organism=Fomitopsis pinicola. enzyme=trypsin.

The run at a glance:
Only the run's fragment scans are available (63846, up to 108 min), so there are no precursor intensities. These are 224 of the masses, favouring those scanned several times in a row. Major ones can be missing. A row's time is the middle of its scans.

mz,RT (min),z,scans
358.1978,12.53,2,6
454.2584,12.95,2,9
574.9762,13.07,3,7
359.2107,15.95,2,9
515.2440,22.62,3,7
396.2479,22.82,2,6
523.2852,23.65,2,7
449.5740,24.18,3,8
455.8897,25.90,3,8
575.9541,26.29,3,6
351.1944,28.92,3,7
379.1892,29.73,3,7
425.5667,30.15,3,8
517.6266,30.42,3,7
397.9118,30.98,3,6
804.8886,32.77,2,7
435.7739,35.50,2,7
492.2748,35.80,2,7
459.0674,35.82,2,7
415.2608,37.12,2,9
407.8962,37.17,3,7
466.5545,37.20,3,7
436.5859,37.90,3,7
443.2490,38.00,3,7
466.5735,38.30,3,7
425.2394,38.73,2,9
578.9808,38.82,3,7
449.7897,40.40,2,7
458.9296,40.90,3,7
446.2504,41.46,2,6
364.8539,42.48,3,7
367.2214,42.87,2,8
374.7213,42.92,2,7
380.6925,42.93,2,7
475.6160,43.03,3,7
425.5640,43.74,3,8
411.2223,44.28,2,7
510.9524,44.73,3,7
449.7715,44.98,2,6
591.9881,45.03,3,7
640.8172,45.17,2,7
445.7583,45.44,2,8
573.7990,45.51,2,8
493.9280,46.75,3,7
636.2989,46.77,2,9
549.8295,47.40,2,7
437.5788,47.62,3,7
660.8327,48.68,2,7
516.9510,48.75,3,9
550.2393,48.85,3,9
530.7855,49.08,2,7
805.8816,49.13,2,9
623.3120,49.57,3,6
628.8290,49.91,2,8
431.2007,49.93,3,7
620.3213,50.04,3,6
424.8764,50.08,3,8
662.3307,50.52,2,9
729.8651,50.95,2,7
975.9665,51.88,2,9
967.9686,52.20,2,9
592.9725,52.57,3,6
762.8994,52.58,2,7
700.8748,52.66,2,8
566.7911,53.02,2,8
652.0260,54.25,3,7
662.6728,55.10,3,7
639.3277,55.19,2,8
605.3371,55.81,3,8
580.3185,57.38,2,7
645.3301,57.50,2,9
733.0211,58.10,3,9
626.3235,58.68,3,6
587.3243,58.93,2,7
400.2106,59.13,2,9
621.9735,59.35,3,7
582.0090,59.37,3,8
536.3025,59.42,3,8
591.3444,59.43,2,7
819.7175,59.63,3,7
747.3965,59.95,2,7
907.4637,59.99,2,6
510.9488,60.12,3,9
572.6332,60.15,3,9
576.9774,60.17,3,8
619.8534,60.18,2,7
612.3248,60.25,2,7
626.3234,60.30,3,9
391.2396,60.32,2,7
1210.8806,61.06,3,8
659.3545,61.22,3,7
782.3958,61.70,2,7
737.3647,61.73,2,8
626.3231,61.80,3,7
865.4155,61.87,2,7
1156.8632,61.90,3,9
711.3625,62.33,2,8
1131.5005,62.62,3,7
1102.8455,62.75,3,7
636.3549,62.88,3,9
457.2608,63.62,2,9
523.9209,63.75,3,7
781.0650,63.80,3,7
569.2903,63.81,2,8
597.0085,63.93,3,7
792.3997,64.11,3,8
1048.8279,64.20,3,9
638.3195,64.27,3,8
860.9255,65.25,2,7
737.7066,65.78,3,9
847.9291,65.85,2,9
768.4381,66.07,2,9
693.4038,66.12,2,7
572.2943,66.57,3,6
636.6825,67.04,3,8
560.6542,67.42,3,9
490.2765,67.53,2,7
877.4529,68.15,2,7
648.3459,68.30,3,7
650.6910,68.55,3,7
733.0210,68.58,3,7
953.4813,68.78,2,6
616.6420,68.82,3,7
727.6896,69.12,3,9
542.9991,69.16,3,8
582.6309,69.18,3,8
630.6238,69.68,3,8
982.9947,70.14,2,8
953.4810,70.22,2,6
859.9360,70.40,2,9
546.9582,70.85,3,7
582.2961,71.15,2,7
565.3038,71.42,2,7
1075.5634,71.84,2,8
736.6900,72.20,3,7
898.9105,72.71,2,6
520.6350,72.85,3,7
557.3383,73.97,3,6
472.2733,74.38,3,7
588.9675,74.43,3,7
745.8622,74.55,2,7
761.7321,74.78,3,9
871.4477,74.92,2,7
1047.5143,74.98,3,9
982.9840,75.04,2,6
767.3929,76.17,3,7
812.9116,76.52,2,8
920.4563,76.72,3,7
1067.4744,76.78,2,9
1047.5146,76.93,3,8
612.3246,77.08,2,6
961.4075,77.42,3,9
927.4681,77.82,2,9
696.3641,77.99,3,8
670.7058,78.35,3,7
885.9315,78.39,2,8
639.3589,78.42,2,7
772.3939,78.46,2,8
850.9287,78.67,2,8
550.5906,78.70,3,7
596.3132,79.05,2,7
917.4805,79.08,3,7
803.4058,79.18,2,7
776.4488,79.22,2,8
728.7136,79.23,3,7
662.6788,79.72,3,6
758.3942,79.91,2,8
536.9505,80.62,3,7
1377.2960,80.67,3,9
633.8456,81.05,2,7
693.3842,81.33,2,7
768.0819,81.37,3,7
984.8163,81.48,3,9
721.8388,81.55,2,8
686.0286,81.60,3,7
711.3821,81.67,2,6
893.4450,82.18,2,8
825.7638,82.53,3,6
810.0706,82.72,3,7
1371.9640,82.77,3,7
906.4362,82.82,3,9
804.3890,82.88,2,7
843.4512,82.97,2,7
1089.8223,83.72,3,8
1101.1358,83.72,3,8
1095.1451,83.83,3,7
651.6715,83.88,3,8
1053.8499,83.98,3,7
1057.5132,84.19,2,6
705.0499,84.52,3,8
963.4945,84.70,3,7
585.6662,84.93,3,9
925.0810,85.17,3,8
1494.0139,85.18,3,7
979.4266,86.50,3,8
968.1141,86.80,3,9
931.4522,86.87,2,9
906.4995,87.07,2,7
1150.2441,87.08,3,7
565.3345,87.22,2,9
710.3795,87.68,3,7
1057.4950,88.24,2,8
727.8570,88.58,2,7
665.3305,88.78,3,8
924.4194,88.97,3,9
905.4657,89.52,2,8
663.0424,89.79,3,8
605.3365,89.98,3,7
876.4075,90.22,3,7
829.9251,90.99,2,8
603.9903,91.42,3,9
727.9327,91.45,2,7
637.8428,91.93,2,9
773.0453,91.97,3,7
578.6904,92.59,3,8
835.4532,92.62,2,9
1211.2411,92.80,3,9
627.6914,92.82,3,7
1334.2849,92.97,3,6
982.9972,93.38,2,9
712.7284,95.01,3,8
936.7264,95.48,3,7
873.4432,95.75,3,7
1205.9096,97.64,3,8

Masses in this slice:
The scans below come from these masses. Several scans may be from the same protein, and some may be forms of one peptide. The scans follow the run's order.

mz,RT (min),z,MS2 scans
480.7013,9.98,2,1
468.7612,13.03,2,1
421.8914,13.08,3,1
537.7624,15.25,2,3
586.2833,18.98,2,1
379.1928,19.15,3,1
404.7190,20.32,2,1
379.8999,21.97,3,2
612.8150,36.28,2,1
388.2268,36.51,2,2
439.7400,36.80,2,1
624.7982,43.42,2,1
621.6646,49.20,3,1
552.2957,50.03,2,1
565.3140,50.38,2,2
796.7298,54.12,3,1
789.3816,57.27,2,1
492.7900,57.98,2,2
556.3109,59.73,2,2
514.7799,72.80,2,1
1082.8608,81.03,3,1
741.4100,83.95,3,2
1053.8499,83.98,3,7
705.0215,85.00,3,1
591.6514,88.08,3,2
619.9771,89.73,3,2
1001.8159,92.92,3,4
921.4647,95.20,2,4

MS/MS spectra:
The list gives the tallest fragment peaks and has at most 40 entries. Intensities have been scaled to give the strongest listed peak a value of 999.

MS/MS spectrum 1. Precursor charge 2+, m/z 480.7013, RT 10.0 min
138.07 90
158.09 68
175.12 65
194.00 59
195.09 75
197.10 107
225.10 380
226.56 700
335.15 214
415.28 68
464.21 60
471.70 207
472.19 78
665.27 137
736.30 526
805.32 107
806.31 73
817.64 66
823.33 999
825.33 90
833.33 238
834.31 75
Proposed sequence: HSASNEC[Carbamidomethyl]R
How sure: firm, 99%
Interpreted peaks:
- 158.09: y1-NH3+
- 175.12: y1+
- 197.10: a2+
- 225.10: b2+
- 335.15: y2+
- 471.70: p-H2O++
- 472.19: p-NH3++
- 665.27: y5+
- 736.30: y6+
- 805.32: y7-H2O+
- 806.31: y7-NH3+
- 823.33: y7+

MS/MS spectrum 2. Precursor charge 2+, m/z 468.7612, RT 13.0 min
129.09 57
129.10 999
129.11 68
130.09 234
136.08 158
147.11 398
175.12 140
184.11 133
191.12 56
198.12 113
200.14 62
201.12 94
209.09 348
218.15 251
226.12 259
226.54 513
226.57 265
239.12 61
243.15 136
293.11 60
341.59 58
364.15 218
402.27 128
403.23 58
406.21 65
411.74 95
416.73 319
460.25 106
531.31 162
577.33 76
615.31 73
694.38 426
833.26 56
Proposed sequence: NKYEALAK
How sure: firm, 99%
Interpreted peaks:
- 129.10: y1-H2O+
- 130.09: y1-NH3+
- 136.08: Y immonium
- 147.11: y1+
- 200.14: y2-H2O+
- 201.12: y2-NH3+
- 218.15: y2+
- 226.12: b2-NH3+
- 243.15: b2+
- 293.11: internal YE
- 364.15: internal YEA
- 402.27: y4+
- 403.23: y7-NH3++
- 406.21: b3+
- 411.74: y7++
- 460.25: p-NH3++
- 531.31: y5+
- 694.38: y6+

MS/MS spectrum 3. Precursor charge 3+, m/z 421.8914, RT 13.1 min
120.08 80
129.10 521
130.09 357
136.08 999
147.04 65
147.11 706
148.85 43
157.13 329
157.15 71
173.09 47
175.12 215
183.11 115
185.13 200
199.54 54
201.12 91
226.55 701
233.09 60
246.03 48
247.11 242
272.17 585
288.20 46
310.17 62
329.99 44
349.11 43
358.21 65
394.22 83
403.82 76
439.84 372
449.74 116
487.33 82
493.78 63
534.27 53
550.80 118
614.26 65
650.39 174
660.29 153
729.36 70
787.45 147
Proposed sequence: YNAQHYALRK
How sure: firm, 99%
Interpreted peaks:
- 129.10: y1-H2O+
- 130.09: y1-NH3+
- 136.08: Y immonium
- 147.11: y1+
- 449.74: y7-NH3++
- 487.33: y4+
- 493.78: y8++
- 550.80: y9++
- 650.39: y5+
- 787.45: y6+

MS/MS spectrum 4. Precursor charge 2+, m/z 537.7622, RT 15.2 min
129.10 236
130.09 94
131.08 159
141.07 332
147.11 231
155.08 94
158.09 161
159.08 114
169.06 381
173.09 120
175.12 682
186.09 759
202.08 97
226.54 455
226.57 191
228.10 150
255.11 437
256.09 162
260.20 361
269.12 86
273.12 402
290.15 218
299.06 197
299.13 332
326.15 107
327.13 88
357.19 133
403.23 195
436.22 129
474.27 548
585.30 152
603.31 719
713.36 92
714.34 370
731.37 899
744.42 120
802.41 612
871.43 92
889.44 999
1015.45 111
Proposed sequence: ANSAQEAIDR
How sure: firm, 99%
Interpreted peaks:
- 131.08: internal SA-CO
- 141.07: internal SA-H2O
- 158.09: a2+
- 159.08: internal SA
- 169.06: b2-NH3+
- 175.12: y1+
- 186.09: b2+
- 202.08: internal NS
- 255.11: b3-H2O+
- 256.09: b3-NH3+
- 273.12: b3+
- 290.15: y2+
- 326.15: b4-H2O+
- 327.13: b4-NH3+
- 357.19: y6-H2O++
- 403.23: y3+
- 436.22: y8-H2O++
- 474.27: y4+
- 585.30: y5-H2O+
- 603.31: y5+
- 713.36: y6-H2O+
- 714.34: y6-NH3+
- 731.37: y6+
- 802.41: y7+
- 871.43: y8-H2O+
- 889.44: y8+

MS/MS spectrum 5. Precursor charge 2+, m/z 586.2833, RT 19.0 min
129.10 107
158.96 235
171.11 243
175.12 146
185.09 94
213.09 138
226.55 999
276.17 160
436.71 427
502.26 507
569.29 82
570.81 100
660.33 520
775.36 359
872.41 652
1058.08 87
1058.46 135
Proposed sequence: LGEPDSAPETR
How sure: firm, 99%
Interpreted peaks:
- 171.11: b2+
- 175.12: y1+
- 185.09: internal PD-CO
- 213.09: internal PD
- 276.17: y2+
- 436.71: y8++
- 502.26: y4+
- 660.33: y6+
- 775.36: y7+
- 872.41: y8+
- 1058.46: y10+

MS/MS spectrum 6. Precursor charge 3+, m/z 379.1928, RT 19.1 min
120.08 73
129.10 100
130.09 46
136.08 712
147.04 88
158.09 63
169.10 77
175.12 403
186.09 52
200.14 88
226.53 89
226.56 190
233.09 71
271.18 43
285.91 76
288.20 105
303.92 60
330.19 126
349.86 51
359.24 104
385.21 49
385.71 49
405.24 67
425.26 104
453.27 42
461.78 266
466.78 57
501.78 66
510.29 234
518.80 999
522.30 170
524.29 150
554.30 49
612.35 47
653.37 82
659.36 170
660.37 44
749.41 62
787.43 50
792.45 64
Against scan 3, this peptide measures about 128.10 Da lighter. Shifted by that mass: that scan's y4+ to 359.24 (y3+ here), y5+ to 522.30 (y4+ here), y6+ to 659.36 (y5+ here).
Proposed sequence: YNAQHYALR
How sure: firm, 99%
Interpreted peaks:
- 136.08: Y immonium
- 158.09: y1-NH3+
- 175.12: y1+
- 271.18: y2-NH3+
- 288.20: y2+
- 330.19: y5++
- 359.24: y3+
- 385.71: y6-NH3++
- 522.30: y4+
- 659.36: y5+
- 787.43: y6+

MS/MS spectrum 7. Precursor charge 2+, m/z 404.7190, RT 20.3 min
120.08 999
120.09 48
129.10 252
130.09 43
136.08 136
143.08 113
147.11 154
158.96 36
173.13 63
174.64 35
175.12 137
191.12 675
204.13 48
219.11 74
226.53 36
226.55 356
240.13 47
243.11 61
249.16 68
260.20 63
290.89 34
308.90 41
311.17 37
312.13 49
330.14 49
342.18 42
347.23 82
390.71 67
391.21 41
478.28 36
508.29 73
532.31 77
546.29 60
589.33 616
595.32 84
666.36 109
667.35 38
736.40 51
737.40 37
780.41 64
Proposed sequence: AAASYGLR
How sure: good, 90%
Interpreted peaks:
- 136.08: Y immonium
- 143.08: b2+
- 175.12: y1+
- 508.29: y4+
- 595.32: y5+
- 666.36: y6+
- 737.40: y7+

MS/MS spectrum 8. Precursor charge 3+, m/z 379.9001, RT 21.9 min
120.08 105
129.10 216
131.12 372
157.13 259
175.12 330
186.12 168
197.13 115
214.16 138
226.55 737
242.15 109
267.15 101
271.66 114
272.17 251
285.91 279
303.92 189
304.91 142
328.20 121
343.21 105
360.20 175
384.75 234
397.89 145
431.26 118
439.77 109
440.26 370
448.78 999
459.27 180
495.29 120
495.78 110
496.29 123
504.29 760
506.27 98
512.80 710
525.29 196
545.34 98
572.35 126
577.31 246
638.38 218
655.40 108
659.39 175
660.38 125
Proposed sequence: LQQLLNRPR
How sure: firm, 99%
Interpreted peaks:
- 175.12: y1+
- 214.16: a2+
- 242.15: b2+
- 271.66: y4++
- 272.17: y2+
- 328.20: y5++
- 384.75: y6++
- 440.26: y7-NH3++
- 448.78: y7++
- 504.29: y8-NH3++
- 512.80: y8++
- 525.29: y4-NH3+
- 638.38: y5-NH3+
- 655.40: y5+

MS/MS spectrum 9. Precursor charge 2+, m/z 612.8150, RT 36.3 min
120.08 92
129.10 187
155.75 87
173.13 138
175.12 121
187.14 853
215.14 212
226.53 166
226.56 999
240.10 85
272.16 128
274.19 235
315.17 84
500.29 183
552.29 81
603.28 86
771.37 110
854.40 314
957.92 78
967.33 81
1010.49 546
Proposed sequence: TIGVSNTYDVR
How sure: firm, 99%
Interpreted peaks:
- 175.12: y1+
- 187.14: a2+
- 215.14: b2+
- 272.16: b3+
- 274.19: y2+
- 854.40: y7+
- 1010.49: y9+

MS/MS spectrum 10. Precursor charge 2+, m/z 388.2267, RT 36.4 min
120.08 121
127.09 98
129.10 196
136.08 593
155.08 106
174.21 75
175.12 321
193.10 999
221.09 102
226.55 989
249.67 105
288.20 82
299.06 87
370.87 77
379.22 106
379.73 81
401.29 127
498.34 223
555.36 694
Proposed sequence: GYGPLIR
How sure: firm, 99%
Interpreted peaks:
- 127.09: internal GP-CO
- 136.08: Y immonium
- 155.08: internal GP
- 175.12: y1+
- 193.10: a2+
- 221.09: b2+
- 249.67: y4++
- 288.20: y2+
- 379.22: p-H2O++
- 401.29: y3+
- 498.34: y4+
- 555.36: y5+

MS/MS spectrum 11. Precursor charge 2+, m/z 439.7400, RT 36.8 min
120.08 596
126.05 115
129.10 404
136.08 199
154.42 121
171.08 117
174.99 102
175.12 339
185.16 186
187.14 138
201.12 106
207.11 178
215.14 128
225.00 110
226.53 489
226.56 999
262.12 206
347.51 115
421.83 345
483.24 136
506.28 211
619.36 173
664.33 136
Proposed sequence: no peptide assigned

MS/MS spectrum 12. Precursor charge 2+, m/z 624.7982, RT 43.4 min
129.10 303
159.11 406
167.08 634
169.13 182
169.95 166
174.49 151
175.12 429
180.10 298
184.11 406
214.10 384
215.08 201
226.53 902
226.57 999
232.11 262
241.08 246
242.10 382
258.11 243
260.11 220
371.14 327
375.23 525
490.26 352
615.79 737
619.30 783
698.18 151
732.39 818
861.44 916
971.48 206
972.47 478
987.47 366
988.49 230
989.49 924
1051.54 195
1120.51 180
Proposed sequence: QMQELEDSLR
How sure: firm, 99%
Interpreted peaks:
- 175.12: y1+
- 232.11: a2+
- 242.10: b2-H2O+
- 258.11: internal QE
- 260.11: b2+
- 371.14: b3-NH3+
- 375.23: y3+
- 490.26: y4+
- 615.79: p-H2O++
- 619.30: y5+
- 732.39: y6+
- 861.44: y7+
- 971.48: y8-H2O+
- 972.47: y8-NH3+
- 989.49: y8+
- 1120.51: y9+

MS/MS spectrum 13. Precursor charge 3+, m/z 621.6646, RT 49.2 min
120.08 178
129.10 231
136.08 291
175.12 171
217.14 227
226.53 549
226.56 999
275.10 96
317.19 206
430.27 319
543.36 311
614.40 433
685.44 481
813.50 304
Proposed sequence: MLKQYEEQQAALLAAR
How sure: good, 90%
Interpreted peaks:
- 136.08: Y immonium
- 175.12: y1+
- 217.14: a2+
- 317.19: y3+
- 430.27: y4+
- 543.36: y5+
- 614.40: y6+
- 685.44: y7+
- 813.50: y8+

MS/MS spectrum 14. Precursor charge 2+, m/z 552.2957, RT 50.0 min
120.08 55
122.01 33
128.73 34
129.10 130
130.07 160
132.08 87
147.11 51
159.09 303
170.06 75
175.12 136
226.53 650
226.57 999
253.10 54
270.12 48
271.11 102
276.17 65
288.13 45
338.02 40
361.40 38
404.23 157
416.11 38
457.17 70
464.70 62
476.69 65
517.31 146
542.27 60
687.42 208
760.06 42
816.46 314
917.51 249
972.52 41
Proposed sequence: WTEGLISAAR
How sure: firm, 99%
Interpreted peaks:
- 159.09: W immonium
- 175.12: y1+
- 270.12: b2-H2O+
- 288.13: b2+
- 404.23: y4+
- 517.31: y5+
- 687.42: y7+
- 816.46: y8+
- 917.51: y9+

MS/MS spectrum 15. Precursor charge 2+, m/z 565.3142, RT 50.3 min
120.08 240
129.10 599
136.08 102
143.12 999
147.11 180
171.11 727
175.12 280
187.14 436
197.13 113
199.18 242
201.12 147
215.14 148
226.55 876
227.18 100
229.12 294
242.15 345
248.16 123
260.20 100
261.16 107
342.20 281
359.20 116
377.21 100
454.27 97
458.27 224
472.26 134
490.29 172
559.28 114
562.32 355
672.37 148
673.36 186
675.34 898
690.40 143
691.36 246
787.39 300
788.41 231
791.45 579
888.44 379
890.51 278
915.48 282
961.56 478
Proposed sequence: LDLLPSSTQR
How sure: good, 90%
Interpreted peaks:
- 175.12: y1+
- 201.12: a2+
- 229.12: b2+
- 342.20: b3+
- 675.34: y6+

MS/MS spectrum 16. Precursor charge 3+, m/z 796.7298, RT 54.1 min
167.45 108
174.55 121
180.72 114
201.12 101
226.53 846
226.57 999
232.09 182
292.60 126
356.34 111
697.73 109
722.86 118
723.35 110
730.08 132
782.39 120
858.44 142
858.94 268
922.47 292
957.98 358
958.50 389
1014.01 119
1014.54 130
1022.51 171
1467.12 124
Proposed sequence: SSGLEAQSAITNLNEQELDGRR
How sure: good, 90%
Interpreted peaks:
- 232.09: b3+
- 722.86: y12++
- 858.44: y15++
- 858.94: y15++ isotope
- 922.47: y16++
- 957.98: y17++
- 1022.51: y18++

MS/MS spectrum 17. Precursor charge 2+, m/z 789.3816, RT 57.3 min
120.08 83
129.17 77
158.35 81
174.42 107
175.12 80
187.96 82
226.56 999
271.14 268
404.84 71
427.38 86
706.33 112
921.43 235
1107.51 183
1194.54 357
Proposed sequence: VGNLSWNTTDDSLR
How sure: good, 90%
Interpreted peaks:
- 175.12: y1+
- 271.14: b3+
- 706.33: y6+
- 921.43: y8+
- 1107.51: y9+
- 1194.54: y10+

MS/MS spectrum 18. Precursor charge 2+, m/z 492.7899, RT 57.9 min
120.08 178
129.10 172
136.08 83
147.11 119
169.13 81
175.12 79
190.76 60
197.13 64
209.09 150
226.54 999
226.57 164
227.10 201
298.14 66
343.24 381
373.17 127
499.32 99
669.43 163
Proposed sequence: [Acetyl]-TTAGLGVPVK
How sure: firm, 99%
Interpreted peaks:
- 129.10: y1-H2O+
- 147.11: y1+
- 227.10: b2-H2O+
- 298.14: b3-H2O+
- 343.24: y3+
- 373.17: b4+
- 499.32: y5+
- 669.43: y7+

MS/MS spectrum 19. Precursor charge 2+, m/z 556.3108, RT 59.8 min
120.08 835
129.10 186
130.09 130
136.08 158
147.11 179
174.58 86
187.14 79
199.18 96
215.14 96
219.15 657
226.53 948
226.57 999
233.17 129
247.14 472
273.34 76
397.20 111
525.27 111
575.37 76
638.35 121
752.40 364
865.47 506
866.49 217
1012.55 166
Proposed sequence: VFLNLQSYK
How sure: firm, 99%
Interpreted peaks:
- 120.08: F immonium
- 129.10: y1-H2O+
- 130.09: y1-NH3+
- 136.08: Y immonium
- 147.11: y1+
- 219.15: a2+
- 247.14: b2+
- 397.20: y3+
- 525.27: y4+
- 638.35: y5+
- 752.40: y6+
- 865.47: y7+
- 1012.55: y8+

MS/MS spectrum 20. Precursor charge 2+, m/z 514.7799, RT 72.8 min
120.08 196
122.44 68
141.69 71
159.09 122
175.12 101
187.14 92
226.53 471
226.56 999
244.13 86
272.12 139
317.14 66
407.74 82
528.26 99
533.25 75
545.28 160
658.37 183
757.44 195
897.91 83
Proposed sequence: DGVVLPWSR
How sure: firm, 99%
Interpreted peaks:
- 159.09: W immonium
- 175.12: y1+
- 244.13: a3+
- 272.12: b3+
- 528.26: y4-NH3+
- 545.28: y4+
- 658.37: y5+
- 757.44: y6+

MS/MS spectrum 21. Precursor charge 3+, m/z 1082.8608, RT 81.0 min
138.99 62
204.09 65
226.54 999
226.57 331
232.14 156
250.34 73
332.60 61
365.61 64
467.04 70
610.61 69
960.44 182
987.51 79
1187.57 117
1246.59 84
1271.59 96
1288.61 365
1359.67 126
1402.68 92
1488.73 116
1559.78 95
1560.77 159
Proposed sequence: SRGFGFVTYSSGLEAQSAITNLNEQELDGR
How sure: good, 90%
Interpreted peaks:
- 232.14: y2+
- 960.44: y8+
- 1187.57: y10+
- 1246.59: b12+
- 1271.59: y11-NH3+
- 1288.61: y11+
- 1359.67: b13+
- 1488.73: b14+
- 1559.78: y14+

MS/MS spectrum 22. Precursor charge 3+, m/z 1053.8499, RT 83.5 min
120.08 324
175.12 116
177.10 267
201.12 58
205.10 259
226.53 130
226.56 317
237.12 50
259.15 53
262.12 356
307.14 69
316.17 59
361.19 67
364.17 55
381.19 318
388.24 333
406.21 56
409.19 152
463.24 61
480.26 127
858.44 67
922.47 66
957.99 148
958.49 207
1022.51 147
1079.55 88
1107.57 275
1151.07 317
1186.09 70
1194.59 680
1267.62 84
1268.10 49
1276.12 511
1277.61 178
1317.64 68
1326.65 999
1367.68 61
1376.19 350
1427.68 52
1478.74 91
Compared with scan 16, the neutral mass is about 771.36 Da heavier. Recurring here: that scan's y15++, y16++, y17++ and y18++.
Proposed sequence: GFGFVTYSSGLEAQSAITNLNEQELDGRR
How sure: firm, 99%
Interpreted peaks:
- 120.08: F immonium
- 175.12: y1+
- 177.10: a2+
- 201.12: internal VT
- 205.10: b2+
- 262.12: b3+
- 381.19: a4+
- 388.24: y3+
- 409.19: b4+
- 858.44: y15++
- 922.47: y16++
- 957.99: y17++
- 958.49: y17++ isotope
- 1022.51: y18++
- 1107.57: y20++
- 1151.07: y21++
- 1194.59: y22++
- 1276.12: y23++
- 1317.64: y24-H2O++
- 1326.65: y24++
- 1367.68: y25-NH3++
- 1376.19: y25++
- 1427.68: y12-NH3+

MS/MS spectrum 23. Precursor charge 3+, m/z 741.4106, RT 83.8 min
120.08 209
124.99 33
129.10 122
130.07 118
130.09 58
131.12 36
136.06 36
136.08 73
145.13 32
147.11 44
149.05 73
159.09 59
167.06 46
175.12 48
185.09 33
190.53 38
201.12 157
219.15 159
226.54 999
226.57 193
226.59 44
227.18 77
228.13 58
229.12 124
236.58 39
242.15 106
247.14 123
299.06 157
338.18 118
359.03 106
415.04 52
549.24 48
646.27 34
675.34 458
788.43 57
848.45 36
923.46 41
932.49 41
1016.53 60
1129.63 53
Proposed sequence: VFLNLQSYKLDLLPSSTQR
How sure: good, 90%
Interpreted peaks:
- 120.08: F immonium
- 136.08: Y immonium
- 175.12: y1+
- 219.15: a2+
- 247.14: b2+
- 338.18: y6++
- 675.34: y6+
- 788.43: y7+
- 1016.53: y9+
- 1129.63: y10+

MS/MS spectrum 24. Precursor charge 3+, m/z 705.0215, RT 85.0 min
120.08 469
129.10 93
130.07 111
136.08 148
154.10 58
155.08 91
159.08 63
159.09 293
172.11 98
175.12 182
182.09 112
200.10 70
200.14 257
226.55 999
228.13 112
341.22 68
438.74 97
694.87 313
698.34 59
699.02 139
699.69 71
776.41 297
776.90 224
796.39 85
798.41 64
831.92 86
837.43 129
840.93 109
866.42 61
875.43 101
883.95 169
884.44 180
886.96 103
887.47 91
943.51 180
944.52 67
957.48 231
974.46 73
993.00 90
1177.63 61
Proposed sequence: QAFSQYGNILDSIVMRDR
How sure: good, 90%
Interpreted peaks:
- 120.08: F immonium
- 136.08: Y immonium
- 172.11: a2+
- 175.12: y1+
- 182.09: b2-H2O+
- 200.10: b2+
- 200.14: internal NI-CO
- 228.13: internal NI
- 341.22: internal NIL
- 438.74: y7++
- 694.87: y12++
- 699.02: p-H2O+++
- 776.41: y13++
- 831.92: y14-NH3++
- 875.43: y15-NH3++
- 883.95: y15++
- 957.48: y16++
- 993.00: y17++

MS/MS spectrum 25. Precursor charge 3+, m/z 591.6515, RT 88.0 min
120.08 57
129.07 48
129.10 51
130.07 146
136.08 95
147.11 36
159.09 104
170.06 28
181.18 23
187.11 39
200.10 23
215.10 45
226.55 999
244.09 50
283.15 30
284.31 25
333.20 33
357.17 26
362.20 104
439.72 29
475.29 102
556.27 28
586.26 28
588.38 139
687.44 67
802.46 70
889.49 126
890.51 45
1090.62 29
Proposed sequence: GANELAQSLSDVLINTK
How sure: firm, 99%
Interpreted peaks:
- 129.07: b2+
- 129.10: y1-H2O+
- 147.11: y1+
- 362.20: y3+
- 475.29: y4+
- 556.27: b6+
- 588.38: y5+
- 687.44: y6+
- 802.46: y7+
- 889.49: y8+

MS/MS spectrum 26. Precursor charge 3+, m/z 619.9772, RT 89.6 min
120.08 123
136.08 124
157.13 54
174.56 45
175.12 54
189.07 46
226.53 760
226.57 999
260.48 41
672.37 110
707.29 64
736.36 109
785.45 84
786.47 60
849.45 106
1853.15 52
Proposed sequence: QAFSQYGNILDSIVM[Oxidation]R
How sure: tentative, 60%
Interpreted peaks:
- 120.08: F immonium
- 136.08: Y immonium
- 175.12: y1+
- 672.37: y6-CH4SO+
- 736.36: y6+
- 785.45: y7-CH4SO+
- 849.45: y7+

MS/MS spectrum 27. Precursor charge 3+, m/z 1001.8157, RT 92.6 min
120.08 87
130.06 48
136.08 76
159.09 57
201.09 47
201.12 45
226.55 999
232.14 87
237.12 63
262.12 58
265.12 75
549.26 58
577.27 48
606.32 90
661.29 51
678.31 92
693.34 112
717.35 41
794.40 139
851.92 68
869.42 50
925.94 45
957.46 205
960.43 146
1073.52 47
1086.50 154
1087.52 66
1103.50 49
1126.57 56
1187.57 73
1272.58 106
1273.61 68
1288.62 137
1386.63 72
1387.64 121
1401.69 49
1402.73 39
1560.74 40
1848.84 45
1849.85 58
Against scan 21, the neutral mass is about 243.14 Da lighter. Shared peaks include scan 21's y2+, y8+, y10+ and y11+.
Proposed sequence: GFGFVTYSSGLEAQSAITNLNEQELDGR
How sure: good, 90%
Interpreted peaks:
- 120.08: F immonium
- 136.08: Y immonium
- 232.14: y2+
- 262.12: b3+
- 717.35: y6+
- 960.43: y8+
- 1073.52: y9+
- 1187.57: y10+
- 1288.62: y11+
- 1401.69: y12+

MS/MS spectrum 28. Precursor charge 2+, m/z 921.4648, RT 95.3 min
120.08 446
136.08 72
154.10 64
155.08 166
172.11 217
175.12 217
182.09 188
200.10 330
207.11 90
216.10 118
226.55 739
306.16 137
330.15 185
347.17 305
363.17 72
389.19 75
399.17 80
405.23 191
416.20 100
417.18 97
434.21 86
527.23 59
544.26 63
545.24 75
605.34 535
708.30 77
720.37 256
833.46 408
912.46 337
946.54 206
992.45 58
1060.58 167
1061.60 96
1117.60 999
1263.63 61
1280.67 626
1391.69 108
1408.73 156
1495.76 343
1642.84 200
Proposed sequence: QAFSQYGNILDSIVMR
How sure: firm, 99%
Interpreted peaks:
- 120.08: F immonium
- 136.08: Y immonium
- 172.11: a2+
- 175.12: y1+
- 182.09: b2-H2O+
- 200.10: b2+
- 216.10: internal SQ
- 306.16: y2+
- 330.15: b3-NH3+
- 347.17: b3+
- 363.17: internal FSQ
- 405.23: y3+
- 416.20: b4-H2O+
- 417.18: b4-NH3+
- 544.26: b5-H2O+
- 545.24: b5-NH3+
- 605.34: y5+
- 708.30: b6-NH3+
- 720.37: y6+
- 833.46: y7+
- 912.46: p-H2O++
- 946.54: y8+
- 992.45: b9-NH3+
- 1060.58: y9+
- 1117.60: y10+
- 1280.67: y11+
- 1391.69: y12-NH3+
- 1408.73: y12+
- 1495.76: y13+
- 1642.84: y14+

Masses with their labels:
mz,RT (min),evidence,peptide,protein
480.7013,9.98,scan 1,HSASNEC[Carbamidomethyl]R,Cytoskeleton assembly control protein (S8EA64)
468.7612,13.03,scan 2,NKYEALAK,Cytoskeleton assembly control protein (S8EA64)
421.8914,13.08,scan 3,YNAQHYALRK,Cytoskeleton assembly control protein (S8EA64)
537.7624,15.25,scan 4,ANSAQEAIDR,Cytoskeleton assembly control protein (S8EA64)
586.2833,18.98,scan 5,LGEPDSAPETR,Haloacid dehalogenase (S8DTB1)
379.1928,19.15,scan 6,YNAQHYALR,Cytoskeleton assembly control protein (S8EA64)
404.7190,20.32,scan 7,AAASYGLR,Haloacid dehalogenase (S8DTB1)
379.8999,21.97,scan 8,LQQLLNRPR,Cytoskeleton assembly control protein (S8EA64)
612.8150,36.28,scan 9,TIGVSNTYDVR,NADP-dependent oxidoreductase domain-containing protein (S8EV92)
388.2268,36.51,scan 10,GYGPLIR,Cytoskeleton assembly control protein (S8EA64)
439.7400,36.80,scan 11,unknown,-
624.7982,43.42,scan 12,QMQELEDSLR,Cytoskeleton assembly control protein (S8EA64)
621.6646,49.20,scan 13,MLKQYEEQQAALLAAR,Cytoskeleton assembly control protein (S8EA64)
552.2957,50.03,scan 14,WTEGLISAAR,Cytoskeleton assembly control protein (S8EA64)
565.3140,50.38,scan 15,LDLLPSSTQR,Cytoskeleton assembly control protein (S8EA64)
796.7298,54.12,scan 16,SSGLEAQSAITNLNEQELDGRR,RRM domain-containing protein (S8FWH4)
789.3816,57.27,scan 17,VGNLSWNTTDDSLR,RRM domain-containing protein (S8FWH4)
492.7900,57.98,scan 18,[Acetyl]-TTAGLGVPVK,Small nuclear ribonucleoprotein Sm D3 (S8EK52)
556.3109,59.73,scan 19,VFLNLQSYK,Cytoskeleton assembly control protein (S8EA64)
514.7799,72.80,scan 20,DGVVLPWSR,Rap-GAP domain-containing protein (S8DVZ4)
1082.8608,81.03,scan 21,SRGFGFVTYSSGLEAQSAITNLNEQELDGR,RRM domain-containing protein (S8FWH4)
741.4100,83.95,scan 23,VFLNLQSYKLDLLPSSTQR,Cytoskeleton assembly control protein (S8EA64)
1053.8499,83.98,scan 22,GFGFVTYSSGLEAQSAITNLNEQELDGRR,RRM domain-containing protein (S8FWH4)
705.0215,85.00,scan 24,QAFSQYGNILDSIVMRDR,RRM domain-containing protein (S8FWH4)
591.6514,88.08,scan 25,GANELAQSLSDVLINTK,Cytoskeleton assembly control protein (S8EA64)
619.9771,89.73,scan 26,QAFSQYGNILDSIVM[Oxidation]R (uncertain),"RRM domain-containing protein (S8FWH4), if the peptide is right"
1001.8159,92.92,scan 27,GFGFVTYSSGLEAQSAITNLNEQELDGR,RRM domain-containing protein (S8FWH4)
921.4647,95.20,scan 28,QAFSQYGNILDSIVMR,RRM domain-containing protein (S8FWH4)

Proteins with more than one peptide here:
- Scans 1, 2, 3, 4, 6, 8, 10, 12, 13, 14, 15, 19, 23 and 25: 14 peptides of Cytoskeleton assembly control protein (FOMPIDRAFT_1144834, S8EA64, Fomitopsis schrenkii). These scans cover residues 127-133, 200-207, 249-258, 324-339, 456-463, 486-495, 570-579, 727-743, 771-789, 853-861 and 922-931 of its 1069 residues.
- Scans 5 and 7: 2 peptides of Haloacid dehalogenase (FOMPIDRAFT_143527, S8DTB1, Fomitopsis schrenkii). These scans cover residues 199-206 and 213-223 of its 257 residues.
- Scans 16, 17, 21, 22, 24, 27 and 28: 7 peptides of RRM domain-containing protein (FOMPIDRAFT_1022753, S8FWH4, Fomitopsis schrenkii). These scans cover residues 7-38 and 43-73 of its 150 residues. Scan 26 may belong here too.